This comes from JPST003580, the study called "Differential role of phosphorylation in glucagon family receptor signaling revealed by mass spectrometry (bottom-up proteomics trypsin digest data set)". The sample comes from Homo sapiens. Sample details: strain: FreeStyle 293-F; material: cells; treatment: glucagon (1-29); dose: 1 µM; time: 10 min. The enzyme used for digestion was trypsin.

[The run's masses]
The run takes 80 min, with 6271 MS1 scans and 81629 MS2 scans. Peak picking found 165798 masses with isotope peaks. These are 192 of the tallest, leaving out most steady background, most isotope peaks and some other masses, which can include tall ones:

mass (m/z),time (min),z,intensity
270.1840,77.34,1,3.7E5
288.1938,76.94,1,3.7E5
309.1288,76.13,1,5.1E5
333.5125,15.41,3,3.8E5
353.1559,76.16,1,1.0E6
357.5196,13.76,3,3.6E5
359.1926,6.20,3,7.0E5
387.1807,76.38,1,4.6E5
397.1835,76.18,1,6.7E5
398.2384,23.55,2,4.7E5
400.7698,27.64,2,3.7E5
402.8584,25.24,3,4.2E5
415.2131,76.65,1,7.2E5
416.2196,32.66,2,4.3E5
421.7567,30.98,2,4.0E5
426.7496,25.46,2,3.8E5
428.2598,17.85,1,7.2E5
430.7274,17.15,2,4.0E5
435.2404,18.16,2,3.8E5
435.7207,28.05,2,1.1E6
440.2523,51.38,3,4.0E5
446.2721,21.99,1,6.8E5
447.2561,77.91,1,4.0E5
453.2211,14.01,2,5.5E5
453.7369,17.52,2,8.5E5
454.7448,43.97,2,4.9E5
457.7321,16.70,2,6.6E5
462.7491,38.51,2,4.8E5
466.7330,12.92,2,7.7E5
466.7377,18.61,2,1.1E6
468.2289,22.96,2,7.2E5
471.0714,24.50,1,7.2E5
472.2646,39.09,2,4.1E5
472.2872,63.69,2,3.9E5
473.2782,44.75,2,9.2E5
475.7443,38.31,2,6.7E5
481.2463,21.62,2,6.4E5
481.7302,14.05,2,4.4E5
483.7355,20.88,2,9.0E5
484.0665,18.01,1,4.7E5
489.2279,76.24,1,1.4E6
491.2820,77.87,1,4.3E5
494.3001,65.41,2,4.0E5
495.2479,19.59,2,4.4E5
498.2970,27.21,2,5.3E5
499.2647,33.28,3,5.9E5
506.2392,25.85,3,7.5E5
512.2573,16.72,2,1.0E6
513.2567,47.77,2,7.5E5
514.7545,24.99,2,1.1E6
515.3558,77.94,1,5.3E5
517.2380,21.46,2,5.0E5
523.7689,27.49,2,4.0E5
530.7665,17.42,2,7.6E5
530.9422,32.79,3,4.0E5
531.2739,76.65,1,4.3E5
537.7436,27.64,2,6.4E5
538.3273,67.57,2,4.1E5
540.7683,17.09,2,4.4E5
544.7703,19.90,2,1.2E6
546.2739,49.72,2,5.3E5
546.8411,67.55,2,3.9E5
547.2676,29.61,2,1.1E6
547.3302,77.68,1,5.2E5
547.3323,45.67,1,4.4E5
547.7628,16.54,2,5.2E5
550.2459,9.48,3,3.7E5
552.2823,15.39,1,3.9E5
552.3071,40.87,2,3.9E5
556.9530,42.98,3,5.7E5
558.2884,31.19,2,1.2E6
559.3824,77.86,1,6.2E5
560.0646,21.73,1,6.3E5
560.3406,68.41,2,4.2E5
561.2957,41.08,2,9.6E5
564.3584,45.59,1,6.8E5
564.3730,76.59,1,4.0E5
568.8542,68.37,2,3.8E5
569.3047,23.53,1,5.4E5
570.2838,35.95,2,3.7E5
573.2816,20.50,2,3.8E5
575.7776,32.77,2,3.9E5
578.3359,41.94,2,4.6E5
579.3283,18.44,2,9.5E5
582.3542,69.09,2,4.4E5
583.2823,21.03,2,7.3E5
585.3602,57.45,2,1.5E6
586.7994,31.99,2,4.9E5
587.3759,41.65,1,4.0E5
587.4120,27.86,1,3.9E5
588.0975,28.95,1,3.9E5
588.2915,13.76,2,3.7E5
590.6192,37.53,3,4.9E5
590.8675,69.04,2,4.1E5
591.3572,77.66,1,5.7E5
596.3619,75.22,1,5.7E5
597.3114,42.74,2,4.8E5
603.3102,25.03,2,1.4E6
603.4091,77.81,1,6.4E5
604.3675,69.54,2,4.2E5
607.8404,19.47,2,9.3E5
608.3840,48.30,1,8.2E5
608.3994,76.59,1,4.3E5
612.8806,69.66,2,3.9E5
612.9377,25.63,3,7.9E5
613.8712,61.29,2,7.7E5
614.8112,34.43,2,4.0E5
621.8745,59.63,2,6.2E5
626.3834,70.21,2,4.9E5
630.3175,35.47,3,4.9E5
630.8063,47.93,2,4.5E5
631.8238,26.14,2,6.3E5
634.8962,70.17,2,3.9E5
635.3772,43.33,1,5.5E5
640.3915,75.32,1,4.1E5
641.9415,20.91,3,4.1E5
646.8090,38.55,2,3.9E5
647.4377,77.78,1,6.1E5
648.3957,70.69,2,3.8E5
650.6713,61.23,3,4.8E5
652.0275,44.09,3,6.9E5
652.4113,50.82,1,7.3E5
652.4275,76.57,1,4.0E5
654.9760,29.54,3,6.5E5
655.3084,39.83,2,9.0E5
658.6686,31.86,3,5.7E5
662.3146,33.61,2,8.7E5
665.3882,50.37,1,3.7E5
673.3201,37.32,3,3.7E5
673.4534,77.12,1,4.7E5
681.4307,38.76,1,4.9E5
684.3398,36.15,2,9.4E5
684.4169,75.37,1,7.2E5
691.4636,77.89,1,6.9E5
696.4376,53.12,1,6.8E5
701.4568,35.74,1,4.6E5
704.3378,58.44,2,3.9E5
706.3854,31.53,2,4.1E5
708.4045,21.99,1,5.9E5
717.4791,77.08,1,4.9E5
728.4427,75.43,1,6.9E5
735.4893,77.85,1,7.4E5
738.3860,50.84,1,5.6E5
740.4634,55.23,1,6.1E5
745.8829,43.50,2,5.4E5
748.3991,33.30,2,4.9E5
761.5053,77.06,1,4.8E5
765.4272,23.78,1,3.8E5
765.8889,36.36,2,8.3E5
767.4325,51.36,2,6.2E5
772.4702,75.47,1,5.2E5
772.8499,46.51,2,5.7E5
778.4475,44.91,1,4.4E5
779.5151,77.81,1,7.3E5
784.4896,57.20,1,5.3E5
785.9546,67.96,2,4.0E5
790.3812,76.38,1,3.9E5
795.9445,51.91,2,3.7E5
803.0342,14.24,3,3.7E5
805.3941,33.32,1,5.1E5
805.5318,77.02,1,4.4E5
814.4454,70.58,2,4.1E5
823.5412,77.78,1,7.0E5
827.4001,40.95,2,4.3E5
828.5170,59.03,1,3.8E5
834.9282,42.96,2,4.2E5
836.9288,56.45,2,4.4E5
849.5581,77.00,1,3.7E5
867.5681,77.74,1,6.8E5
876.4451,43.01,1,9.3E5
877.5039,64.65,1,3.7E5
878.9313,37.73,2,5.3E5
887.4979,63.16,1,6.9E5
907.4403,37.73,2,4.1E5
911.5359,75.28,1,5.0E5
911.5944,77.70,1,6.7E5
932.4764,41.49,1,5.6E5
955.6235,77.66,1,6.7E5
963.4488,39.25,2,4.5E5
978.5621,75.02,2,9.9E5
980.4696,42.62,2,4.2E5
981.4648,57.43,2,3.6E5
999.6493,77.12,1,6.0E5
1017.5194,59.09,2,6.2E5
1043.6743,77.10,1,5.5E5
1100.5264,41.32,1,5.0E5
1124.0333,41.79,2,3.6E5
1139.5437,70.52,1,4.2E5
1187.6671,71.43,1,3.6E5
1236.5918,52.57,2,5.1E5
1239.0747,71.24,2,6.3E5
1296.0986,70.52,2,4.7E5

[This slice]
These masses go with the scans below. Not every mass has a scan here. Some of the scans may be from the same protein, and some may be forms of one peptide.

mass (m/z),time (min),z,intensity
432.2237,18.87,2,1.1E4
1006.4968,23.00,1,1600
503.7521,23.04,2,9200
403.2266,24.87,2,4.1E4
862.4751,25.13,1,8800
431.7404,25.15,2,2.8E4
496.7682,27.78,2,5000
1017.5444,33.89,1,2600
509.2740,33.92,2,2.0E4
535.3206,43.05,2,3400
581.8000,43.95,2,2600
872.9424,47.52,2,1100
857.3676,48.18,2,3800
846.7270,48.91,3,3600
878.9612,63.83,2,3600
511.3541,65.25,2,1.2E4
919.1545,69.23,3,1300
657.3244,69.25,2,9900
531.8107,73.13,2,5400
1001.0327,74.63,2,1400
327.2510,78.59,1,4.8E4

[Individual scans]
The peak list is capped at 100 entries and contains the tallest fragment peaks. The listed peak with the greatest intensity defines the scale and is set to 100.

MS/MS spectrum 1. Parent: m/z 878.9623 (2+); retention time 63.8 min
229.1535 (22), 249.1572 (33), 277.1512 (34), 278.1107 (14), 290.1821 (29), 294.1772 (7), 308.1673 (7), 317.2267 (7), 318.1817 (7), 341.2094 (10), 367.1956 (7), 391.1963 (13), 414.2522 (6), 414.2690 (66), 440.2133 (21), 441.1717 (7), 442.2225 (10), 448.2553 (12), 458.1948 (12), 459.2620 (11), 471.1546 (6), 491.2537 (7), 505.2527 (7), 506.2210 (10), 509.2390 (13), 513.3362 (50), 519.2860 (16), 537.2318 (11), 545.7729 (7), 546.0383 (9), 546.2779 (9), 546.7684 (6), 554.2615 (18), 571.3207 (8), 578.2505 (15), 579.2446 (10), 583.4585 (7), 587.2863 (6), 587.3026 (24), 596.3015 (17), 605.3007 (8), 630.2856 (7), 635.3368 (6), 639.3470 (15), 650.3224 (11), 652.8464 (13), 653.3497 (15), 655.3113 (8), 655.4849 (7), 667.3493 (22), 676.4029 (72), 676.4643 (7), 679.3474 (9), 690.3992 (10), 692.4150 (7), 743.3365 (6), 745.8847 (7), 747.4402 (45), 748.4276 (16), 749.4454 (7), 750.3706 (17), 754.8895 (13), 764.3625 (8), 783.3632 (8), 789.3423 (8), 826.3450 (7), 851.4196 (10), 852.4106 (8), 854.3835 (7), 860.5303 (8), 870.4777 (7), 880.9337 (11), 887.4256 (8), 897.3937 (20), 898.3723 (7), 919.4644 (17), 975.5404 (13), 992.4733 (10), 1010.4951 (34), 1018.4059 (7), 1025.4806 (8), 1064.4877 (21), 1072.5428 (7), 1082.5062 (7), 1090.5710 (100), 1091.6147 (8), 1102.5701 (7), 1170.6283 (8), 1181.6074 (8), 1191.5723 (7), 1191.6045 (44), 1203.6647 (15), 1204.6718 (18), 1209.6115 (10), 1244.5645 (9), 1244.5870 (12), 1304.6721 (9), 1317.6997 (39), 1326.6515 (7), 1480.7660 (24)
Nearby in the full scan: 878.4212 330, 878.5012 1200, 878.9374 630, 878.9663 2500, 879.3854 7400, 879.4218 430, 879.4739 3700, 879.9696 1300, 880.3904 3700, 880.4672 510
Possible sequences:
1. LYYNLDDIAYVGKPL: 99%
Peak annotations: y2 at 229.1535 | y4 at 414.2690 | y5 at 513.3362 | y6 at 676.4029 | y7 at 747.4402 | y8 at 860.5303 | y9 at 975.5404 | y10 at 1090.5710 | y11 at 1203.6647 | y12 at 1317.6997 | y13 at 1480.7660 | b2 at 277.1512 | b3 at 440.2133 | b4 at 554.2615 | b5 at 667.3493 | b7 at 897.3937 | b8 at 1010.4951 | b10 at 1244.5870 | b4-NH3 at 537.2318 | b5-NH3 at 650.3224 | b6-H2O at 764.3625 | b8-H2O at 992.4733 | b9-NH3 at 1064.4877 | b11-NH3 at 1326.6515 | a2 at 249.1572 | a5 at 639.3470 | int(YN) at 278.1107 | int(YNL) at 391.1963 | int(YVGK) at 448.2553 | int(YNLD) at 506.2210 | y11+i at 1204.6718

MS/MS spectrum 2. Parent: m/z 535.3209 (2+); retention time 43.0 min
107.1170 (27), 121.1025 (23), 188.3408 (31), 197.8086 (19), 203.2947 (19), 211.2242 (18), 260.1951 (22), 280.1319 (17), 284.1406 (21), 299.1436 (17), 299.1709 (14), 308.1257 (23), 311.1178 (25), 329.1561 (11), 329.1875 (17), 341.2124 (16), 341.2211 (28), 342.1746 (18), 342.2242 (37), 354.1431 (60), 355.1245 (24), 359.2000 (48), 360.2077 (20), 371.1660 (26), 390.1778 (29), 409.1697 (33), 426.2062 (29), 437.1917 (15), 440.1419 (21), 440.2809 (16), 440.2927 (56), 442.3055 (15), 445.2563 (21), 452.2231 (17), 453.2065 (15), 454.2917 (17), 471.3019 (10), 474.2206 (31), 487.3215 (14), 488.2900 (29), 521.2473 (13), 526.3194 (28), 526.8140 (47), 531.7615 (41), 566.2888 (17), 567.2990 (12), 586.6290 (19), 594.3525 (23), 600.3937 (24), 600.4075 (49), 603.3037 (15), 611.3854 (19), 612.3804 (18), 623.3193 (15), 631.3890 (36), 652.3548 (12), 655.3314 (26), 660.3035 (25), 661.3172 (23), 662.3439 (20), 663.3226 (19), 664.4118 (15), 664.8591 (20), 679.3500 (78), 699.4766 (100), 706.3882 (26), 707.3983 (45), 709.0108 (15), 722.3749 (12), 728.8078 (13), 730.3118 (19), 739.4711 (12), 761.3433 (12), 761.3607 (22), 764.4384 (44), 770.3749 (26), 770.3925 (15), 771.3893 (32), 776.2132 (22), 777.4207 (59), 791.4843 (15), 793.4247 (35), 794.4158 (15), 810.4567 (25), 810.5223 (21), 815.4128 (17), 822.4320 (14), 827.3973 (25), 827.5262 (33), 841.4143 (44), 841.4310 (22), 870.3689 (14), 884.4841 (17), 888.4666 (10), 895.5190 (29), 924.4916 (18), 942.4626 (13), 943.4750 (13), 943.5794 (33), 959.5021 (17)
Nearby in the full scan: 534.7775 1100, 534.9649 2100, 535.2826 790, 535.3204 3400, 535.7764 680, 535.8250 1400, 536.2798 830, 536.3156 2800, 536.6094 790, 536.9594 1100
Possible sequences:
1. QNQVLNLIK: 99%
Peak annotations: y2 at 260.1951 | y4 at 487.3215 | y5 at 600.4075 | y6 at 699.4766 | y7 at 827.5262 | y8²⁺ at 471.3019 | b3 at 371.1660 | b7 at 810.4567 | y7-NH3 at 810.5223 | b3-NH3 at 354.1431 | b4-H2O at 452.2231 | b4-NH3 at 453.2065 | b5-NH3 at 566.2888 | b6-H2O at 679.3500 | b7-NH3 at 793.4247 | p-H2O²⁺ at 526.3194 | p-NH3²⁺ at 526.8140 | int(NQV) at 342.1746

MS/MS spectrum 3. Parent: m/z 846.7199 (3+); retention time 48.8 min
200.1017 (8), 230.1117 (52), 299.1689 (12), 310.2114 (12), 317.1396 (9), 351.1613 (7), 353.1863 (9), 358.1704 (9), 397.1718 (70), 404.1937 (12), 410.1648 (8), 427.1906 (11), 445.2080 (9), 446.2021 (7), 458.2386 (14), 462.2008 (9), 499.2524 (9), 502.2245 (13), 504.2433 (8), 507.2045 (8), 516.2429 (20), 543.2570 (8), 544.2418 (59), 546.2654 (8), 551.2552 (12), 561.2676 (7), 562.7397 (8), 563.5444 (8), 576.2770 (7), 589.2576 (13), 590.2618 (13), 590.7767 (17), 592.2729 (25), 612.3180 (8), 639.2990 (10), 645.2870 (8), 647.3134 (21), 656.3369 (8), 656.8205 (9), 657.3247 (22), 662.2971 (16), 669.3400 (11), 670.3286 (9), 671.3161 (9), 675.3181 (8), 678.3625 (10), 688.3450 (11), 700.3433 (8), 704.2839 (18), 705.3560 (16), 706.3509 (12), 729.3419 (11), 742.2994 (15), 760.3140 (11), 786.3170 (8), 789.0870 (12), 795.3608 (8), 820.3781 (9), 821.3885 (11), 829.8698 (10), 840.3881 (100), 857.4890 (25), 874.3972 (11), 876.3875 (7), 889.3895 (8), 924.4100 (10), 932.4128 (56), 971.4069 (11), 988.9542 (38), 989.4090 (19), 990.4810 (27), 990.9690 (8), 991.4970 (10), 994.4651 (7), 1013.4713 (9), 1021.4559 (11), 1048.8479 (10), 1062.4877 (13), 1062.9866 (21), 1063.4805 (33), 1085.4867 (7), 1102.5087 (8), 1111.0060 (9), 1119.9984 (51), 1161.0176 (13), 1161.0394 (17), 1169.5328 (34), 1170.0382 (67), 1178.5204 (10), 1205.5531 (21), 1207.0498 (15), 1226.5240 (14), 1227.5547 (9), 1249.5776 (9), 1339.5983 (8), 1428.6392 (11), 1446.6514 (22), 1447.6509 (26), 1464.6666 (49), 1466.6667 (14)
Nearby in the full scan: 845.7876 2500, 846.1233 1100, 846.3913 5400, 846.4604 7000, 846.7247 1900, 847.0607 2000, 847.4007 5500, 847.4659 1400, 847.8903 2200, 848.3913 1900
Possible sequences:
1. QAVDFLSNEGHIYSTVDDDHFK selected as M+1: 90%
Peak annotations: y4 at 546.2654 | y9 at 1063.4805 | y10 at 1226.5240 | y11 at 1339.5983 | y16²⁺ at 932.4128 | y17²⁺ at 988.9542 | y18²⁺ at 1062.4877 | y19²⁺ at 1119.9984 | y20²⁺ at 1169.5328 | b2 at 200.1017 | b3 at 299.1689 | b5 at 561.2676 | y19-H2O²⁺ at 1111.0060 | y20-NH3²⁺ at 1161.0176 | b4-NH3 at 397.1718 | b5-H2O at 543.2570 | b5-NH3 at 544.2418 | b6-H2O at 656.3369 | b6-NH3 at 657.3247 | b11-H2O²⁺ at 590.7767 | b12-H2O²⁺ at 647.3134 | b13-NH3²⁺ at 729.3419 | p-H2O³⁺ at 840.3881 | y18²⁺+i at 1062.9866 | y20²⁺+i at 1170.0382

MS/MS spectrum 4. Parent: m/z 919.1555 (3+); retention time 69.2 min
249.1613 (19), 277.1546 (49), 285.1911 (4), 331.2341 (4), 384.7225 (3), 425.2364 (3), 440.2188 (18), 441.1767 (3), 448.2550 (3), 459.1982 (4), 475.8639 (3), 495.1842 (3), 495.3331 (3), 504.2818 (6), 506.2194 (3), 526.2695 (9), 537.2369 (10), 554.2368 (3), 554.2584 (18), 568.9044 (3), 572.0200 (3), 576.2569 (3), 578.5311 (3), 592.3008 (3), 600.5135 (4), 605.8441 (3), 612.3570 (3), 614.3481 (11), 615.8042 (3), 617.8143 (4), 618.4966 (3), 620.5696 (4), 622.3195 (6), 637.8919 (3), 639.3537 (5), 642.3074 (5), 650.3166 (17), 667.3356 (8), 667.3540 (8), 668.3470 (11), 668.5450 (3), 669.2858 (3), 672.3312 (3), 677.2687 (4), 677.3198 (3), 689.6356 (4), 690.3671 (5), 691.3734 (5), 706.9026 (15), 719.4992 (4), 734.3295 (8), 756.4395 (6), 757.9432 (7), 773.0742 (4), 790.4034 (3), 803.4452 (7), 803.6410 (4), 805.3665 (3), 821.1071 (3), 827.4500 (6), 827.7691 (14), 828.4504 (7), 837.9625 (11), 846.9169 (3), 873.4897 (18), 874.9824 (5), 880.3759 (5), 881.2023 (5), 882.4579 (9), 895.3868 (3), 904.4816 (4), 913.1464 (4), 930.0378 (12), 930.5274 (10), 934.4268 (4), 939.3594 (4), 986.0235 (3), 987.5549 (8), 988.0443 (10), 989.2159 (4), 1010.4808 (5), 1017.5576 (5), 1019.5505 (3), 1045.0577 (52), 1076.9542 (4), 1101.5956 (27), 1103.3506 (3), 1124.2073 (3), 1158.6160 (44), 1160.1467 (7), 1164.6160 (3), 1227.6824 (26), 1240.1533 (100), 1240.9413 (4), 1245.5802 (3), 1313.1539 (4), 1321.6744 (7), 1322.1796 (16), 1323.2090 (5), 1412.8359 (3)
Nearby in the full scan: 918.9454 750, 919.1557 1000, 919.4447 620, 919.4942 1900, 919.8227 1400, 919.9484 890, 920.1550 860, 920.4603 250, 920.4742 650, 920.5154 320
Compared with scan 1, the neutral mass is about 998.53 Da heavier. Shared peaks include that scan's b2, b3, b4, b5 and b8. Moved by the same mass: scan 1's y2 to 1227.6824 (y11 here).
Possible sequences:
1. LYYNLDDIAYVGKPLVDIETEALK: 99%
Peak annotations: y3 at 331.2341 | y6 at 690.3671 | y7 at 803.4452 | y9 at 1017.5576 | y11 at 1227.6824 | y11²⁺ at 614.3481 | y13²⁺ at 706.9026 | y14²⁺ at 756.4395 | y15²⁺ at 837.9625 | y16²⁺ at 873.4897 | y17²⁺ at 930.0378 | y18²⁺ at 987.5549 | y19²⁺ at 1045.0577 | y20²⁺ at 1101.5956 | y21²⁺ at 1158.6160 | y22²⁺ at 1240.1533 | y23²⁺ at 1321.6744 | b2 at 277.1546 | b3 at 440.2188 | b4 at 554.2584 | b5 at 667.3540 | b8 at 1010.4808 | y23-NH3²⁺ at 1313.1539 | b4-NH3 at 537.2369 | b5-NH3 at 650.3166 | b7-NH3 at 880.3759 | a2 at 249.1613 | a4 at 526.2695 | a5 at 639.3537 | p-H2O³⁺ at 913.1464 | int(VGK) at 285.1911 | int(PLVD) at 425.2364 | int(YYN) at 441.1767 | int(YVGK) at 448.2550 | y23²⁺+i at 1322.1796

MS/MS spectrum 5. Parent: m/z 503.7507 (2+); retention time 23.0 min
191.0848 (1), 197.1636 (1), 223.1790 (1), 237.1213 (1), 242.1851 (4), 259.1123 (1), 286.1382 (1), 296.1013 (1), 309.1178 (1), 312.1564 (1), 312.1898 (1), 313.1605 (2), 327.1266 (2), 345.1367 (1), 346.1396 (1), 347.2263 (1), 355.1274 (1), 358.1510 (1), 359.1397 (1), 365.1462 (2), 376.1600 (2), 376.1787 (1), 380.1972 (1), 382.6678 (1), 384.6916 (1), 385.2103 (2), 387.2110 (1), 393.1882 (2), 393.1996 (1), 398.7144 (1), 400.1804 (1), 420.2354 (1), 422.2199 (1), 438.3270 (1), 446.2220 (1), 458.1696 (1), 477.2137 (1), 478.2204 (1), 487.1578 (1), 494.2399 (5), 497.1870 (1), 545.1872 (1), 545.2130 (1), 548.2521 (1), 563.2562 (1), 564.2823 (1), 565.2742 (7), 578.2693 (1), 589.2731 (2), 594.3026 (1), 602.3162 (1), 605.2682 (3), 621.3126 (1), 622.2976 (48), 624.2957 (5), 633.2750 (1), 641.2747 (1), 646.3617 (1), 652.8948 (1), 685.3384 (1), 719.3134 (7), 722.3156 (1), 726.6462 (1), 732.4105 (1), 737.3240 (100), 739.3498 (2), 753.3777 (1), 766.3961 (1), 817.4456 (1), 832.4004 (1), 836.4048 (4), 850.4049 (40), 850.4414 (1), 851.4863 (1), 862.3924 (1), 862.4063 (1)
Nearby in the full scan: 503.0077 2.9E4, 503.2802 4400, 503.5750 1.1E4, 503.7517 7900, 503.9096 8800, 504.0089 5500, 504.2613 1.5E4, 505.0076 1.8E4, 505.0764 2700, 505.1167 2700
Possible sequences:
1. (+57.02)-VIDGATMSR: 90%
Peak annotations: y3 at 393.1882 | y4 at 494.2399 | y5 at 565.2742 | y6 at 622.2976 | y7 at 737.3240 | y8 at 850.4049 | b3 at 385.2103 | b8 at 832.4004 | y3-NH3 at 376.1600 | y4-NH3 at 477.2137 | y5-NH3 at 548.2521 | y6-NH3 at 605.2682 | y7-H2O at 719.3134 | a2 at 242.1851 | int(IDG) at 286.1382

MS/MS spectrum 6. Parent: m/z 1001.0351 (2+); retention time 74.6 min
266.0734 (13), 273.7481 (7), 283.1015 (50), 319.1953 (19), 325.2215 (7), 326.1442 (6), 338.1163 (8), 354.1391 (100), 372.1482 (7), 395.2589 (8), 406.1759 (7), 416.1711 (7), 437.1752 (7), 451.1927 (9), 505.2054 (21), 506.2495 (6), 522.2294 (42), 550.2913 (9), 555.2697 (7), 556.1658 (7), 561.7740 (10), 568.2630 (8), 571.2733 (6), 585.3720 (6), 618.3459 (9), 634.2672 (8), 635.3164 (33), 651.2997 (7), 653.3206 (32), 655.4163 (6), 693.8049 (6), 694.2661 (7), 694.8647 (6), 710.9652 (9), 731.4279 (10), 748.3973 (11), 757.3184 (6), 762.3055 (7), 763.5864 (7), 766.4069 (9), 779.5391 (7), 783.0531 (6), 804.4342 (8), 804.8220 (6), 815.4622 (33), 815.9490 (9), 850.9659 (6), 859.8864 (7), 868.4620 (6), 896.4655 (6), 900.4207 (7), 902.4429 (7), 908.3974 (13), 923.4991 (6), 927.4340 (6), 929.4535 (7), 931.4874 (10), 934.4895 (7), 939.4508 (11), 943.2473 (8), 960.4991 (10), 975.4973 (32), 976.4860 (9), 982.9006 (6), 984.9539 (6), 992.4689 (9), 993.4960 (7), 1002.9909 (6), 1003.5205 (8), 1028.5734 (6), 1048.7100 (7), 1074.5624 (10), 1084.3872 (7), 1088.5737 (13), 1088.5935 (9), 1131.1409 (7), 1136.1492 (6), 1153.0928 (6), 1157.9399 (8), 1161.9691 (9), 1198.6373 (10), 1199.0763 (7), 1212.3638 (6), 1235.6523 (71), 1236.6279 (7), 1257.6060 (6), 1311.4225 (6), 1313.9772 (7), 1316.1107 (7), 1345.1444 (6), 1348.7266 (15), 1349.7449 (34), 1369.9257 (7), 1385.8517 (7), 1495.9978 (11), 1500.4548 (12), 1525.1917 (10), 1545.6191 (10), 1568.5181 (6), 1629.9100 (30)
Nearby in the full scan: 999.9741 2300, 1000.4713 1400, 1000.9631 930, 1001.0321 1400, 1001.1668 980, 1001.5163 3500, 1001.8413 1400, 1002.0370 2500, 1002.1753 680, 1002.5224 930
Possible sequences:
1. E(+57.02)NAPAIIFIDEIDAIATK: 45%
2. (+57.02)-ENAPAIIFIDEIDAIATK: 10%
Same sequence; the site is what is uncertain.
Peak annotations (best match): y3 at 319.1953 | y6 at 618.3459 | y7 at 731.4279 | y9 at 975.4973 | y10 at 1088.5737 | y11 at 1235.6523 | y12 at 1348.7266 | y15 at 1629.9100 | y15²⁺ at 815.4622 | y16²⁺ at 850.9659 | b3 at 372.1482 | b6 at 653.3206 | b7 at 766.4069 | b2-H2O at 283.1015 | b3-H2O at 354.1391 | b4-H2O at 451.1927 | b5-H2O at 522.2294 | b6-H2O at 635.3164 | b7-H2O at 748.3973 | b8-NH3 at 896.4655 | int(PAIIFI) at 655.4163

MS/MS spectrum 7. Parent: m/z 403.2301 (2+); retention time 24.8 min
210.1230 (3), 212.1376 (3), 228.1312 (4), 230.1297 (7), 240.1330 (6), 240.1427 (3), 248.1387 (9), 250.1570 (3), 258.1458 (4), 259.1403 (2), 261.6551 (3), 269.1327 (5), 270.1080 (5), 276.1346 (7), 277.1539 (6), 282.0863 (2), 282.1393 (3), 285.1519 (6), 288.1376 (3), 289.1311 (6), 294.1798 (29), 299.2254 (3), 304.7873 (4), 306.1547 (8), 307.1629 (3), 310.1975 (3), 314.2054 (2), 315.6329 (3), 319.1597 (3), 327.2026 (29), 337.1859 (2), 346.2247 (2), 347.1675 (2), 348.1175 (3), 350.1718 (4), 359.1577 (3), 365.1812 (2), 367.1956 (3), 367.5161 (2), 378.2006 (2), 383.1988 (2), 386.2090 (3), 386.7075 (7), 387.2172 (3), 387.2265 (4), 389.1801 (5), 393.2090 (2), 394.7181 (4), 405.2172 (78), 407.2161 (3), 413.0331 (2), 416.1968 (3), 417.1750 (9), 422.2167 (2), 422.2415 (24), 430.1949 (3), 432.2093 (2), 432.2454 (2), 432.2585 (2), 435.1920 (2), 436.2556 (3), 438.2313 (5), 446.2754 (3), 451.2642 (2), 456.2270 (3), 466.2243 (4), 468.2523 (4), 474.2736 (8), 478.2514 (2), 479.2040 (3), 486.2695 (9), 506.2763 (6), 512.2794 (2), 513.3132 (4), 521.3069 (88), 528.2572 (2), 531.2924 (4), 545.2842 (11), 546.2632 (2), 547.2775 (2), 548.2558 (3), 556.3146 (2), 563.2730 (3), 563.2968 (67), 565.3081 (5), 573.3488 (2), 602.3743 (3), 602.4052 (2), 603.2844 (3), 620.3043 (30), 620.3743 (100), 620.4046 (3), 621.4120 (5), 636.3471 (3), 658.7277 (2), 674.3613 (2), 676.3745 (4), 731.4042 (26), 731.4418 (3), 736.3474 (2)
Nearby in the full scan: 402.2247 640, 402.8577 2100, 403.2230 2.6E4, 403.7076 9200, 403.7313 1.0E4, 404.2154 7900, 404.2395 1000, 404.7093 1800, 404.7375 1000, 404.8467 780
Possible sequences:
1. GQVVQFK: 85%
Peak annotations: y2 at 294.1798 | y3 at 422.2415 | y4 at 521.3069 | y5 at 620.3743 | b3 at 285.1519 | b5 at 512.2794 | y2-NH3 at 277.1539 | y3-NH3 at 405.2172 | y6-NH3 at 731.4042 | b4-NH3 at 367.1956 | p-NH3²⁺ at 394.7181 | int(QV) at 228.1312 | int(QF-CO) at 248.1387 | int(QF) at 276.1346 | int(QVV) at 327.2026

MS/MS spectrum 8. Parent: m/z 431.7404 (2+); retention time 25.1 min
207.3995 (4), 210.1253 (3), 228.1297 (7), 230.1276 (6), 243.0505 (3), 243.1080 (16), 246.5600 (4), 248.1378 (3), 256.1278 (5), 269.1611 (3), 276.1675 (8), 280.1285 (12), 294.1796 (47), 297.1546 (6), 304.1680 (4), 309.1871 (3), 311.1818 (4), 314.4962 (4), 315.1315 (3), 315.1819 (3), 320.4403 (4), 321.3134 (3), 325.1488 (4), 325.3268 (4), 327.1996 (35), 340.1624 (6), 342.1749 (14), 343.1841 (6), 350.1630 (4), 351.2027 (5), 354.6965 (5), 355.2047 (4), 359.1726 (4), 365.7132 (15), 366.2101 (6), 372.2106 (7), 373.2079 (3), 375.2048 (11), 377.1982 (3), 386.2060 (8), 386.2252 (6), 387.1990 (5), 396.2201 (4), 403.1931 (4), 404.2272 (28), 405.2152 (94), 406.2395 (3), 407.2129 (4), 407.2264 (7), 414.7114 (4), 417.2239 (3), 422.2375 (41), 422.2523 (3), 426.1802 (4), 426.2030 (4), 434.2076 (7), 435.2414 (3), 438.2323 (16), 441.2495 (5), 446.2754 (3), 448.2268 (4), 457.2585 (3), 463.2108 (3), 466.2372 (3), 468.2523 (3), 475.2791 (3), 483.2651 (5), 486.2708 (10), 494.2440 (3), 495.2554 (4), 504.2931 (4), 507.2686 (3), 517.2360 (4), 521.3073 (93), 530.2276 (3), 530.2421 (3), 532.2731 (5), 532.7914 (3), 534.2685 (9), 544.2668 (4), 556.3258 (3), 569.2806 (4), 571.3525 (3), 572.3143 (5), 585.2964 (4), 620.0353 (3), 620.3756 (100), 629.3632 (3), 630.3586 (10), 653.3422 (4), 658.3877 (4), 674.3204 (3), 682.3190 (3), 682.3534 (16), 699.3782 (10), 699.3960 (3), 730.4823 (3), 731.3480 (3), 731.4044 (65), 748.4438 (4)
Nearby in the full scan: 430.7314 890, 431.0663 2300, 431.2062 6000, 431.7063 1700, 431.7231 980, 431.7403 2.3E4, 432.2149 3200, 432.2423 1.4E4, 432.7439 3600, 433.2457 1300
Compared with scan 7, the neutral mass is about 57.02 Da heavier. Shared peaks include that scan's y2, y3, y4 and y5. Moved by the same mass: that scan's b3 to 342.1749.
Possible sequences:
1. (+57.02)-GQVVQFK: 90%
Peak annotations: y2 at 294.1796 | y3 at 422.2375 | y4 at 521.3073 | y5 at 620.3756 | y6 at 748.4438 | b2 at 243.1080 | b3 at 342.1749 | b4 at 441.2495 | y2-H2O at 276.1675 | y3-H2O at 404.2272 | y3-NH3 at 405.2152 | y6-NH3 at 731.4044 | y6-NH3²⁺ at 366.2101 | b3-NH3 at 325.1488 | int(QVV) at 327.1996 | int(VQF) at 375.2048

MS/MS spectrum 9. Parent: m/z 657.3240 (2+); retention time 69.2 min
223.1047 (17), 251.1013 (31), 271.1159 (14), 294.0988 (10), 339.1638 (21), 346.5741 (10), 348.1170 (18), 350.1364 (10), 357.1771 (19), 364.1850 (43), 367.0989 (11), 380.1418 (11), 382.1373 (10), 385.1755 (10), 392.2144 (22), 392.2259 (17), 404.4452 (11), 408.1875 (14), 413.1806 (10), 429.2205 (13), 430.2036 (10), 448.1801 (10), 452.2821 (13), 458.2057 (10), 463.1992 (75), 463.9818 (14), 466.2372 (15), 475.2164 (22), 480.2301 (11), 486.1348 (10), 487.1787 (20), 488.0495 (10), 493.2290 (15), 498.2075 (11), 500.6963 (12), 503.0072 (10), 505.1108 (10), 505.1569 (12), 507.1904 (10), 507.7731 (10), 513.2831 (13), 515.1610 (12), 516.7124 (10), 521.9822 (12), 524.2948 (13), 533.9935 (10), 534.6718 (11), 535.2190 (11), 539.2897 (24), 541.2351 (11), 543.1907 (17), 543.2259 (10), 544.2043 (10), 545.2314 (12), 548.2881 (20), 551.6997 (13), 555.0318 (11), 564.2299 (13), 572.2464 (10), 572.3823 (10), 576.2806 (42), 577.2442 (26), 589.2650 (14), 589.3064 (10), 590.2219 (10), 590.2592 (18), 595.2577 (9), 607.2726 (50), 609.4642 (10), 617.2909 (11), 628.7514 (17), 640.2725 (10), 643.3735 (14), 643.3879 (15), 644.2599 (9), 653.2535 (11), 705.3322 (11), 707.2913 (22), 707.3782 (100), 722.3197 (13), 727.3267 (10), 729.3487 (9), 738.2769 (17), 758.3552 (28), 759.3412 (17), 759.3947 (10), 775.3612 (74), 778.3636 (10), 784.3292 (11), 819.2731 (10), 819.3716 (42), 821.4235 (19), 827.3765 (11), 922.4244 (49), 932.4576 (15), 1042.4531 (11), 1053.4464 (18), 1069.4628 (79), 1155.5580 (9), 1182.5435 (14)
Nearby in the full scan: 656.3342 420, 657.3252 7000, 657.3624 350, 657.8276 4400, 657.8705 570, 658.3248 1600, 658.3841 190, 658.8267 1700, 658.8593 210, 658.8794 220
Possible sequences:
1. SYLENPAFM(+15.99)LL: 99%
Peak annotations: y3 at 392.2259 | y4 at 539.2897 | y6 at 707.3782 | y7 at 821.4235 | b2 at 251.1013 | b3 at 364.1850 | b4 at 493.2290 | b5 at 607.2726 | b7 at 775.3612 | b8 at 922.4244 | b9 at 1069.4628 | b10 at 1182.5435 | y8-H2O at 932.4576 | b4-H2O at 475.2164 | b5-H2O at 589.2650 | a2 at 223.1047 | int(LEN-H2O) at 339.1638 | int(LEN) at 357.1771 | int(PAFM(+15.99)) at 463.1992 | int(PAFM(+15.99)L) at 576.2806

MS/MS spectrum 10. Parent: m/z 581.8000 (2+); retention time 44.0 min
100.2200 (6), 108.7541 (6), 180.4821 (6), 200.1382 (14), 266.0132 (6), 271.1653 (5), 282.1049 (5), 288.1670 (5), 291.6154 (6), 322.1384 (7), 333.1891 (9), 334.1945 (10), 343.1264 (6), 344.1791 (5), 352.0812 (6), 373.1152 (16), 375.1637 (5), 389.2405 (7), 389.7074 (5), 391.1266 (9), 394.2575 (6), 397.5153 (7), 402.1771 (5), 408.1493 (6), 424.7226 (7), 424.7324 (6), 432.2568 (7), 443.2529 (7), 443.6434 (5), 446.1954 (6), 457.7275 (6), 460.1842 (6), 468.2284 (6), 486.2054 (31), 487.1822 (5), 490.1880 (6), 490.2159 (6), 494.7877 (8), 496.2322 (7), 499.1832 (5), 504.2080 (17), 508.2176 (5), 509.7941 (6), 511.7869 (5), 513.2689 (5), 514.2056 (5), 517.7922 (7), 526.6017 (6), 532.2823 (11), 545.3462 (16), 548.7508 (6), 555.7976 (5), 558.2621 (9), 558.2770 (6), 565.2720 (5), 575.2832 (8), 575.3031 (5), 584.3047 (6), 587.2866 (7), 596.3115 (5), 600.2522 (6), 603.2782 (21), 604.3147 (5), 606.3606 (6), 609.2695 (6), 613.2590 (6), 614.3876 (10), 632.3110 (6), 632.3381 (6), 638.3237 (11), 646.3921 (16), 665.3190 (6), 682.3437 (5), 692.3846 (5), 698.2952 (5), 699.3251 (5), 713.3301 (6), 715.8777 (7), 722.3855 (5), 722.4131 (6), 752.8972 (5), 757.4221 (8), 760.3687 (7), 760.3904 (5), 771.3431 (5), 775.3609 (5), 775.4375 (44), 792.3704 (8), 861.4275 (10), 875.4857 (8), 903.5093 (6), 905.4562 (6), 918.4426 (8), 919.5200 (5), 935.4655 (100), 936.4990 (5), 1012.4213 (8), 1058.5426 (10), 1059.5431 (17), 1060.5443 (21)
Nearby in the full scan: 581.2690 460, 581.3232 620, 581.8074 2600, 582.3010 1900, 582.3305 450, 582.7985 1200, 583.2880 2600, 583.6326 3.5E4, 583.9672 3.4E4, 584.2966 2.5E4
Possible sequences:
1. NIC(+57.02)ETIVWK: 99%
Peak annotations: y2 at 333.1891 | y3 at 432.2568 | y4 at 545.3462 | y5 at 646.3921 | y6 at 775.4375 | y7 at 935.4655 | y7²⁺ at 468.2284 | y6-H2O at 757.4221 | y7-NH3 at 918.4426 | b5-H2O at 600.2522 | b6-H2O at 713.3301 | a2 at 200.1382 | int(ETI) at 344.1791 | int(C(+57.02)ET-H2O) at 373.1152 | int(C(+57.02)ET) at 391.1266 | int(ETIV) at 443.2529

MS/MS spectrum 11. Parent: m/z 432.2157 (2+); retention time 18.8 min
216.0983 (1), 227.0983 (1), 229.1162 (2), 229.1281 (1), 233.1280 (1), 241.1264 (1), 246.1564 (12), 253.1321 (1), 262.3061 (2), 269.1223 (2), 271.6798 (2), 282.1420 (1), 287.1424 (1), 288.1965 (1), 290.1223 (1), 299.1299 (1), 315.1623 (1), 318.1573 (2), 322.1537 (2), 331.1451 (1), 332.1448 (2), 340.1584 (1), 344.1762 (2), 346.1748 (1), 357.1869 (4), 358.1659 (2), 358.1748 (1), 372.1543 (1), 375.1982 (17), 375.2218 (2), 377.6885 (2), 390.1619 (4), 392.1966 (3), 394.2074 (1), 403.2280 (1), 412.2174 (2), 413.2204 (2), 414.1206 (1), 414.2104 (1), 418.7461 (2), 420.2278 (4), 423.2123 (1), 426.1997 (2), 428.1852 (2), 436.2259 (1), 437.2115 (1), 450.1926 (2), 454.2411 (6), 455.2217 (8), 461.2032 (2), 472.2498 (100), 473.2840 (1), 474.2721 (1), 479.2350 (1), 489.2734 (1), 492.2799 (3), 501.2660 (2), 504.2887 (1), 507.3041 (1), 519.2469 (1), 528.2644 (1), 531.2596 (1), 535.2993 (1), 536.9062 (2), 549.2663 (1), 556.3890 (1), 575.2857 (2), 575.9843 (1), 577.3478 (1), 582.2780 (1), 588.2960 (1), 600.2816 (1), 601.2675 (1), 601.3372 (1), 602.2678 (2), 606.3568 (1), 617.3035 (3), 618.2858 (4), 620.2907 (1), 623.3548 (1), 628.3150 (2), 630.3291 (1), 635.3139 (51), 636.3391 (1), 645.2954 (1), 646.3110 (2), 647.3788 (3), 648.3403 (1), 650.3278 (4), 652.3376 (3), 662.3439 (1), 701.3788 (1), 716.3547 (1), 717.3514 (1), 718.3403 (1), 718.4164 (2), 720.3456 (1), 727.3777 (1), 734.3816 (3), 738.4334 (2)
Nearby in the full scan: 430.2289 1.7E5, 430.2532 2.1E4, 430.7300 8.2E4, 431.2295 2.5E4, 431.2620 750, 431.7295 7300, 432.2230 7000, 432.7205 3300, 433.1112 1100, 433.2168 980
Possible sequences:
1. EVYPEAR: 98%
Peak annotations: y2 at 246.1564 | y3 at 375.1982 | y4 at 472.2498 | y5 at 635.3139 | y5²⁺ at 318.1573 | y6 at 734.3816 | b2 at 229.1162 | b5 at 618.2858 | y2-NH3 at 229.1281 | y3-H2O at 357.1869 | y3-NH3 at 358.1748 | y4-H2O at 454.2411 | y4-NH3 at 455.2217 | y5-H2O at 617.3035 | y6-NH3 at 717.3514 | p-H2O²⁺ at 423.2123 | int(YPEA) at 461.2032

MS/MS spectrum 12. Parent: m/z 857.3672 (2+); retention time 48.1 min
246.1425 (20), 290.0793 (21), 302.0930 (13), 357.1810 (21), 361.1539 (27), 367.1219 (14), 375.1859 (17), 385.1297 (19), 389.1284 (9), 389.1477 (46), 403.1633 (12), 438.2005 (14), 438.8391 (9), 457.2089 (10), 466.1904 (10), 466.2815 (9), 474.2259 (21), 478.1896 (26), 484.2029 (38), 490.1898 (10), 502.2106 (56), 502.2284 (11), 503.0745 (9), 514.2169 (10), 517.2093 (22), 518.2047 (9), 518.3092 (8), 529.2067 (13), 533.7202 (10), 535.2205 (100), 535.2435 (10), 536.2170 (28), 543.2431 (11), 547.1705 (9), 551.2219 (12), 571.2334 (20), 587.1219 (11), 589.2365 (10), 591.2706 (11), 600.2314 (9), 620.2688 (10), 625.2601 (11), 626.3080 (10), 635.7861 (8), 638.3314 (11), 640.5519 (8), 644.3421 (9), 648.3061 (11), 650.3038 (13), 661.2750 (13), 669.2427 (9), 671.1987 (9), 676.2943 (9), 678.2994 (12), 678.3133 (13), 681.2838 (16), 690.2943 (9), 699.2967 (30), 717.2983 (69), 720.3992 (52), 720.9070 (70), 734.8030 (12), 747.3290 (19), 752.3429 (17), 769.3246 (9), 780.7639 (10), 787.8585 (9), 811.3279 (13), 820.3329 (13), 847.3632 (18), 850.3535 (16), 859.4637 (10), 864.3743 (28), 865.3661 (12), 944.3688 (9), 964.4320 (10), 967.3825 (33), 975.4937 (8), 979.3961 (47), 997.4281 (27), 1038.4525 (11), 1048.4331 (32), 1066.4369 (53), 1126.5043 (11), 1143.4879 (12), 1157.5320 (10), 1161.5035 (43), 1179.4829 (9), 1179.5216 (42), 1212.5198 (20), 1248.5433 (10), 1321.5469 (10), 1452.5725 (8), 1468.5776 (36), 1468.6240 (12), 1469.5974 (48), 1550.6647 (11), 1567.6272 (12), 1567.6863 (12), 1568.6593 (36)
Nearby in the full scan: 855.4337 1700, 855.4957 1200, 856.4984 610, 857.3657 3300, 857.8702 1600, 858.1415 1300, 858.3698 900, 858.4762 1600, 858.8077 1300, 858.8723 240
Possible sequences:
1. EGDTVSQFDSIC(+57.02)EVQ: 99%
Peak annotations: y2 at 246.1425 | y3 at 375.1859 | y4 at 535.2205 | y5 at 648.3061 | y7 at 850.3535 | y8 at 997.4281 | y10 at 1212.5198 | b3 at 302.0930 | b5 at 502.2106 | b6 at 589.2365 | b7 at 717.2983 | b8 at 864.3743 | b9 at 979.3961 | b10 at 1066.4369 | b11 at 1179.5216 | b13 at 1468.5776 | b14 at 1567.6863 | y3-H2O at 357.1810 | y4-H2O at 517.2093 | b4-H2O at 385.1297 | b5-H2O at 484.2029 | b6-H2O at 571.2334 | b7-H2O at 699.2967 | b8-NH3 at 847.3632 | b10-H2O at 1048.4331 | b11-H2O at 1161.5035 | b12-H2O at 1321.5469 | int(C(+57.02)E) at 290.0793 | int(SIC(+57.02)) at 361.1539 | int(C(+57.02)EV) at 389.1477 | int(IC(+57.02)E) at 403.1633 | int(SQFD) at 478.1896 | int(IC(+57.02)EV) at 502.2284

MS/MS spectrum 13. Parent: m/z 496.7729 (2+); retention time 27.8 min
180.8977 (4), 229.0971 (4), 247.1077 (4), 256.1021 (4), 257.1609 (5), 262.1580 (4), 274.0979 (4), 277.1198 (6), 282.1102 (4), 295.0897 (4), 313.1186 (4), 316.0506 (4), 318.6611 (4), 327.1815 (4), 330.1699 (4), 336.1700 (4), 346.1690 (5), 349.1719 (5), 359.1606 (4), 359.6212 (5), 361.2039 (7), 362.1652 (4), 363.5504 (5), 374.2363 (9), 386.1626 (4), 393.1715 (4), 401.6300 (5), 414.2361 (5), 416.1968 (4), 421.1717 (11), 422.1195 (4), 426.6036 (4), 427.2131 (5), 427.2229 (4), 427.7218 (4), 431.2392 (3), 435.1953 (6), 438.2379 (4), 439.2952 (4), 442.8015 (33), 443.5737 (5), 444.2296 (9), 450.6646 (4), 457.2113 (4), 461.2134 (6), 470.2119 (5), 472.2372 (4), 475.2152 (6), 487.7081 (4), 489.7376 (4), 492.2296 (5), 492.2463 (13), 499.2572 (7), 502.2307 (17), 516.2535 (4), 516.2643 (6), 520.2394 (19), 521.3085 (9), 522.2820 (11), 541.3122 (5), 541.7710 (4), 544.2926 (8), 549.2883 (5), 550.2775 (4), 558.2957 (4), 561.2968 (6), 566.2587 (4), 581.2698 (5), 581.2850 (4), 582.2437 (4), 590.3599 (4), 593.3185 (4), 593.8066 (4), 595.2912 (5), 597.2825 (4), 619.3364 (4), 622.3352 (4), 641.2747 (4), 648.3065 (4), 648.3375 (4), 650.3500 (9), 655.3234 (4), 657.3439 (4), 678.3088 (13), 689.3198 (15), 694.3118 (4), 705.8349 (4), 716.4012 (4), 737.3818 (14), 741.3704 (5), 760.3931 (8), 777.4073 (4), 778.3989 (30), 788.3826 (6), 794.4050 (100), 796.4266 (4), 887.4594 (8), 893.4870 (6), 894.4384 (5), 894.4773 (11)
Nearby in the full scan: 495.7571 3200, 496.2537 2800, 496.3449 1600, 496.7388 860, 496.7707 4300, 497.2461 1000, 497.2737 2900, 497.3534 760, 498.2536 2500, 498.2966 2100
Possible sequences:
1. VVGSEFVQK: 99%
Peak annotations: y3 at 374.2363 | y4 at 521.3085 | y5 at 650.3500 | y6 at 737.3818 | y7 at 794.4050 | b5 at 472.2372 | y2-H2O at 257.1609 | y8-H2O²⁺ at 438.2379 | int(GSEF) at 421.1717

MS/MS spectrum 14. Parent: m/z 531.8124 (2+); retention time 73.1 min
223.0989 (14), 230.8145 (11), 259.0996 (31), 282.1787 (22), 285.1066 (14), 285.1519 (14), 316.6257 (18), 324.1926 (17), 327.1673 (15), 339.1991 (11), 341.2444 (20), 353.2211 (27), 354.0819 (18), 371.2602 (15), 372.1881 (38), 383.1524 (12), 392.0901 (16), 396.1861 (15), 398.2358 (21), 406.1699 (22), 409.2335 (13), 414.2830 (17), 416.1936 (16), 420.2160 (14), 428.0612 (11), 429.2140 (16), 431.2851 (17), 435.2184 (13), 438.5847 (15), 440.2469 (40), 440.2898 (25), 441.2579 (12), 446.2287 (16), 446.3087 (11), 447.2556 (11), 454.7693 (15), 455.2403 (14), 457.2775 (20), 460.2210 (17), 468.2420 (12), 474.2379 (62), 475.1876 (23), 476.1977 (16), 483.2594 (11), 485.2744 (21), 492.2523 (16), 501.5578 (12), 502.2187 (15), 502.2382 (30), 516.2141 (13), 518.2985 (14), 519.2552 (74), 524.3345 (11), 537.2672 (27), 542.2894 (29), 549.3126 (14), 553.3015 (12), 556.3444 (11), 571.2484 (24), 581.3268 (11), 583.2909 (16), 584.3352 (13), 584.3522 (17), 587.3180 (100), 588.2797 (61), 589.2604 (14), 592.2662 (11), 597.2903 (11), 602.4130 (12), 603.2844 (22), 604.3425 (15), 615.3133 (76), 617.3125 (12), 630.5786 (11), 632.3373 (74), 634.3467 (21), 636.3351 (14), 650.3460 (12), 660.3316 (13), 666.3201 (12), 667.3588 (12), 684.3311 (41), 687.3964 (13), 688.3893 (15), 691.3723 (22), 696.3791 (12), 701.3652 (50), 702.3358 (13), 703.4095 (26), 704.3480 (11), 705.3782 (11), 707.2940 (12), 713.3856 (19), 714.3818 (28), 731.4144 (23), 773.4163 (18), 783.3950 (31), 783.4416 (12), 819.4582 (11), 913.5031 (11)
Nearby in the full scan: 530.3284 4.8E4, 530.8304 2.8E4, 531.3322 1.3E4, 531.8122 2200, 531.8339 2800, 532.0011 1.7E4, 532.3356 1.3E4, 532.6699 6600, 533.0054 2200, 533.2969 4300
Possible sequences:
1. FSGNLLVSLL: 55%
Peak annotations: y4 at 431.2851 | b4 at 406.1699 | b5 at 519.2552 | b6 at 632.3373 | b7 at 731.4144 | b6-NH3 at 615.3133 | b7-NH3 at 714.3818 | b9-H2O at 913.5031 | a6 at 604.3425 | a7 at 703.4095

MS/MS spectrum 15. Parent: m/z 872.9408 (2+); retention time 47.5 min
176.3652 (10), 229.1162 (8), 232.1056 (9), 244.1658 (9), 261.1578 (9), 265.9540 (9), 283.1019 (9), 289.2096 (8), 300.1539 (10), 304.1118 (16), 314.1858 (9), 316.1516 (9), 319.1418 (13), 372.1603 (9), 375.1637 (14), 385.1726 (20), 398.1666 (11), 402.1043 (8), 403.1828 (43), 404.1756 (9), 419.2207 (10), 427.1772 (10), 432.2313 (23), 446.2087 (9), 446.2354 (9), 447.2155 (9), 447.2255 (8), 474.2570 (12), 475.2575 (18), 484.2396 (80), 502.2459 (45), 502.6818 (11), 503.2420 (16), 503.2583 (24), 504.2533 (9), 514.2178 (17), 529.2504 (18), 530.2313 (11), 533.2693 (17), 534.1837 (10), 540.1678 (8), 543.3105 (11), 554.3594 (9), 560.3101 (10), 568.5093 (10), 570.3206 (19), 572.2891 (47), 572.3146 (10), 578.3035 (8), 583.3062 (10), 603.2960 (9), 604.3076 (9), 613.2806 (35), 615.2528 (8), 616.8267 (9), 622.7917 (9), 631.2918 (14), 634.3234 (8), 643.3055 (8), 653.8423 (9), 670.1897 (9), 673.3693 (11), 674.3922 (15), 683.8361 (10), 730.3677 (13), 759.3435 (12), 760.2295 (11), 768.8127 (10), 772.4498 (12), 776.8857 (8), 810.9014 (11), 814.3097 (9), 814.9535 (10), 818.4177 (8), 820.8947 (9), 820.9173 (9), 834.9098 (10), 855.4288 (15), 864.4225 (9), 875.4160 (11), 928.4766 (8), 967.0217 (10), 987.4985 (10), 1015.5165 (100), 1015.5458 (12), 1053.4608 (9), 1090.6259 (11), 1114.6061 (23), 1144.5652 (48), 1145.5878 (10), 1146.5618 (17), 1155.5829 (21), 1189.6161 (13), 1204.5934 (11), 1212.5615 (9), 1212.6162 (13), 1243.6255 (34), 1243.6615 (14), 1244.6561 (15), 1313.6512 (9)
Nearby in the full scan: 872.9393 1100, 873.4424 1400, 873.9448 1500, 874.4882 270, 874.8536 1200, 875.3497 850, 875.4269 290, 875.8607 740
Possible sequences:
1. (+57.02)-FNLTGLNEQVPHYR: 40%
Peak annotations: y4 at 572.2891 | y7 at 928.4766 | y9 at 1155.5829 | y9²⁺ at 578.3035 | y10 at 1212.6162 | y11 at 1313.6512 | b2 at 319.1418 | b3 at 432.2313 | b4 at 533.2693 | b13-H2O²⁺ at 776.8857 | p-NH3²⁺ at 864.4225

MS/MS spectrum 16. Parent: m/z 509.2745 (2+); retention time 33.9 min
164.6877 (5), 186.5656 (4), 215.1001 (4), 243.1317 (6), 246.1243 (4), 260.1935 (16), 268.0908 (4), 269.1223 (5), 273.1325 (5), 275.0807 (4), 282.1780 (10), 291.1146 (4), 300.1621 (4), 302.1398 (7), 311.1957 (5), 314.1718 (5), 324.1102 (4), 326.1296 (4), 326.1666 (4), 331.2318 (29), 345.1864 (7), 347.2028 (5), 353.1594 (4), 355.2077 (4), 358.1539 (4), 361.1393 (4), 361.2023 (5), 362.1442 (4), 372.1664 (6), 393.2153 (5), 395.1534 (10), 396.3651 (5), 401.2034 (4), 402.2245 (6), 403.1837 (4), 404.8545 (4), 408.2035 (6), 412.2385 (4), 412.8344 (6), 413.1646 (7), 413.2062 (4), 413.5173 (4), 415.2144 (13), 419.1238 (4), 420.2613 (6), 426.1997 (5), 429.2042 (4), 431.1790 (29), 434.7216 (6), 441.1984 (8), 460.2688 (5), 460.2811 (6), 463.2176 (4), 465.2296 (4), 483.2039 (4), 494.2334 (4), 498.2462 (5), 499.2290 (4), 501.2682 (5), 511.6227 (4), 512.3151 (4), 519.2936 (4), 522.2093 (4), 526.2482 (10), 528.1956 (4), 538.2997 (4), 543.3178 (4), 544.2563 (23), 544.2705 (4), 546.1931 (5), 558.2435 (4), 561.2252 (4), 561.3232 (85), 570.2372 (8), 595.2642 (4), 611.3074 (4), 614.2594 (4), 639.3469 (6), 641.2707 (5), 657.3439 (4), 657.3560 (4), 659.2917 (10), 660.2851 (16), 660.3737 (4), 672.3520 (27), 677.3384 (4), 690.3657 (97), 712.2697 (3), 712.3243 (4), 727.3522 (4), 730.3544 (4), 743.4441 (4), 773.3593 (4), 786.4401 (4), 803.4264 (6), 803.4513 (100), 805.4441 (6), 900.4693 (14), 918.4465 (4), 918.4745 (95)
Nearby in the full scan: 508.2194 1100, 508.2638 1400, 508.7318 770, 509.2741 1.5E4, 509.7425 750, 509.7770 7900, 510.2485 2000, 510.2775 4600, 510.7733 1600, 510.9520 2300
Compared with scan 4, the neutral mass is about 1737.91 Da lighter. Recurring here: that scan's y3, y6 and y7.
Possible sequences:
1. VDIETEALK: 99%
Peak annotations: y2 at 260.1935 | y3 at 331.2318 | y4 at 460.2811 | y5 at 561.3232 | y6 at 690.3657 | y7 at 803.4513 | y7²⁺ at 402.2245 | y8 at 918.4745 | b2 at 215.1001 | y5-H2O at 543.3178 | y6-H2O at 672.3520 | y8-H2O at 900.4693 | int(IE) at 243.1317 | int(EAL) at 314.1718 | int(TEAL) at 415.2144 | int(ETEA) at 431.1790

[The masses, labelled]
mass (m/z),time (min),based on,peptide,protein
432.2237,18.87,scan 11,EVYPEAR,SAP18
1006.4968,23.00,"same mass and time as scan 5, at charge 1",(+57.02)-VIDGATMSR,DBT
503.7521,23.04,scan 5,(+57.02)-VIDGATMSR,DBT
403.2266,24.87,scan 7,GQVVQFK,DBT
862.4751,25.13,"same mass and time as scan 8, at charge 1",(+57.02)-GQVVQFK,DBT
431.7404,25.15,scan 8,(+57.02)-GQVVQFK,DBT
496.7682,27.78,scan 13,VVGSEFVQK,PSMC4
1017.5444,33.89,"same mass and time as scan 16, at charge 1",VDIETEALK,DBT
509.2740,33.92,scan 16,VDIETEALK,DBT
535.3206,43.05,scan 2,QNQVLNLIK,RPA2
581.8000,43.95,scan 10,NIC(+57.02)ETIVWK,SEC61A1 (or a close relative)
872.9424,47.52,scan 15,(+57.02)-FNLTGLNEQVPHYR (only a guess),"CSNK2B, if the peptide is right"
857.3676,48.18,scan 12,EGDTVSQFDSIC(+57.02)EVQ,DBT
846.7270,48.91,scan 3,QAVDFLSNEGHIYSTVDDDHFK selected as M+1,RPA2
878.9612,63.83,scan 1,LYYNLDDIAYVGKPL,DBT
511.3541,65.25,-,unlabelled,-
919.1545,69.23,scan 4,LYYNLDDIAYVGKPLVDIETEALK,DBT
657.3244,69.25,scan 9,SYLENPAFM(+15.99)LL,DBT
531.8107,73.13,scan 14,FSGNLLVSLL (uncertain),"SEC61A1, if the peptide is right"
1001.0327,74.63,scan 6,E(+57.02)NAPAIIFIDEIDAIATK (only a guess),"PSMC4, if the peptide is right"
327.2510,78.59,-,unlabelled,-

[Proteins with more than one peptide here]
- Scans 1, 4, 5, 7, 8, 9, 12 and 16: 7 peptides of Lipoamide acyltransferase component of branched-chain alpha-keto acid dehydrogenase complex, mitochondrial (DBT, P11182). These scans cover residues 62-68, 88-102, 121-144, 454-462 and 469-479 of its 482 residues.
- Scans 2 and 3: 2 peptides of Replication protein A 32 kDa subunit (RPA2, P15927). These scans cover residues 209-217 and 244-265 of its 270 residues.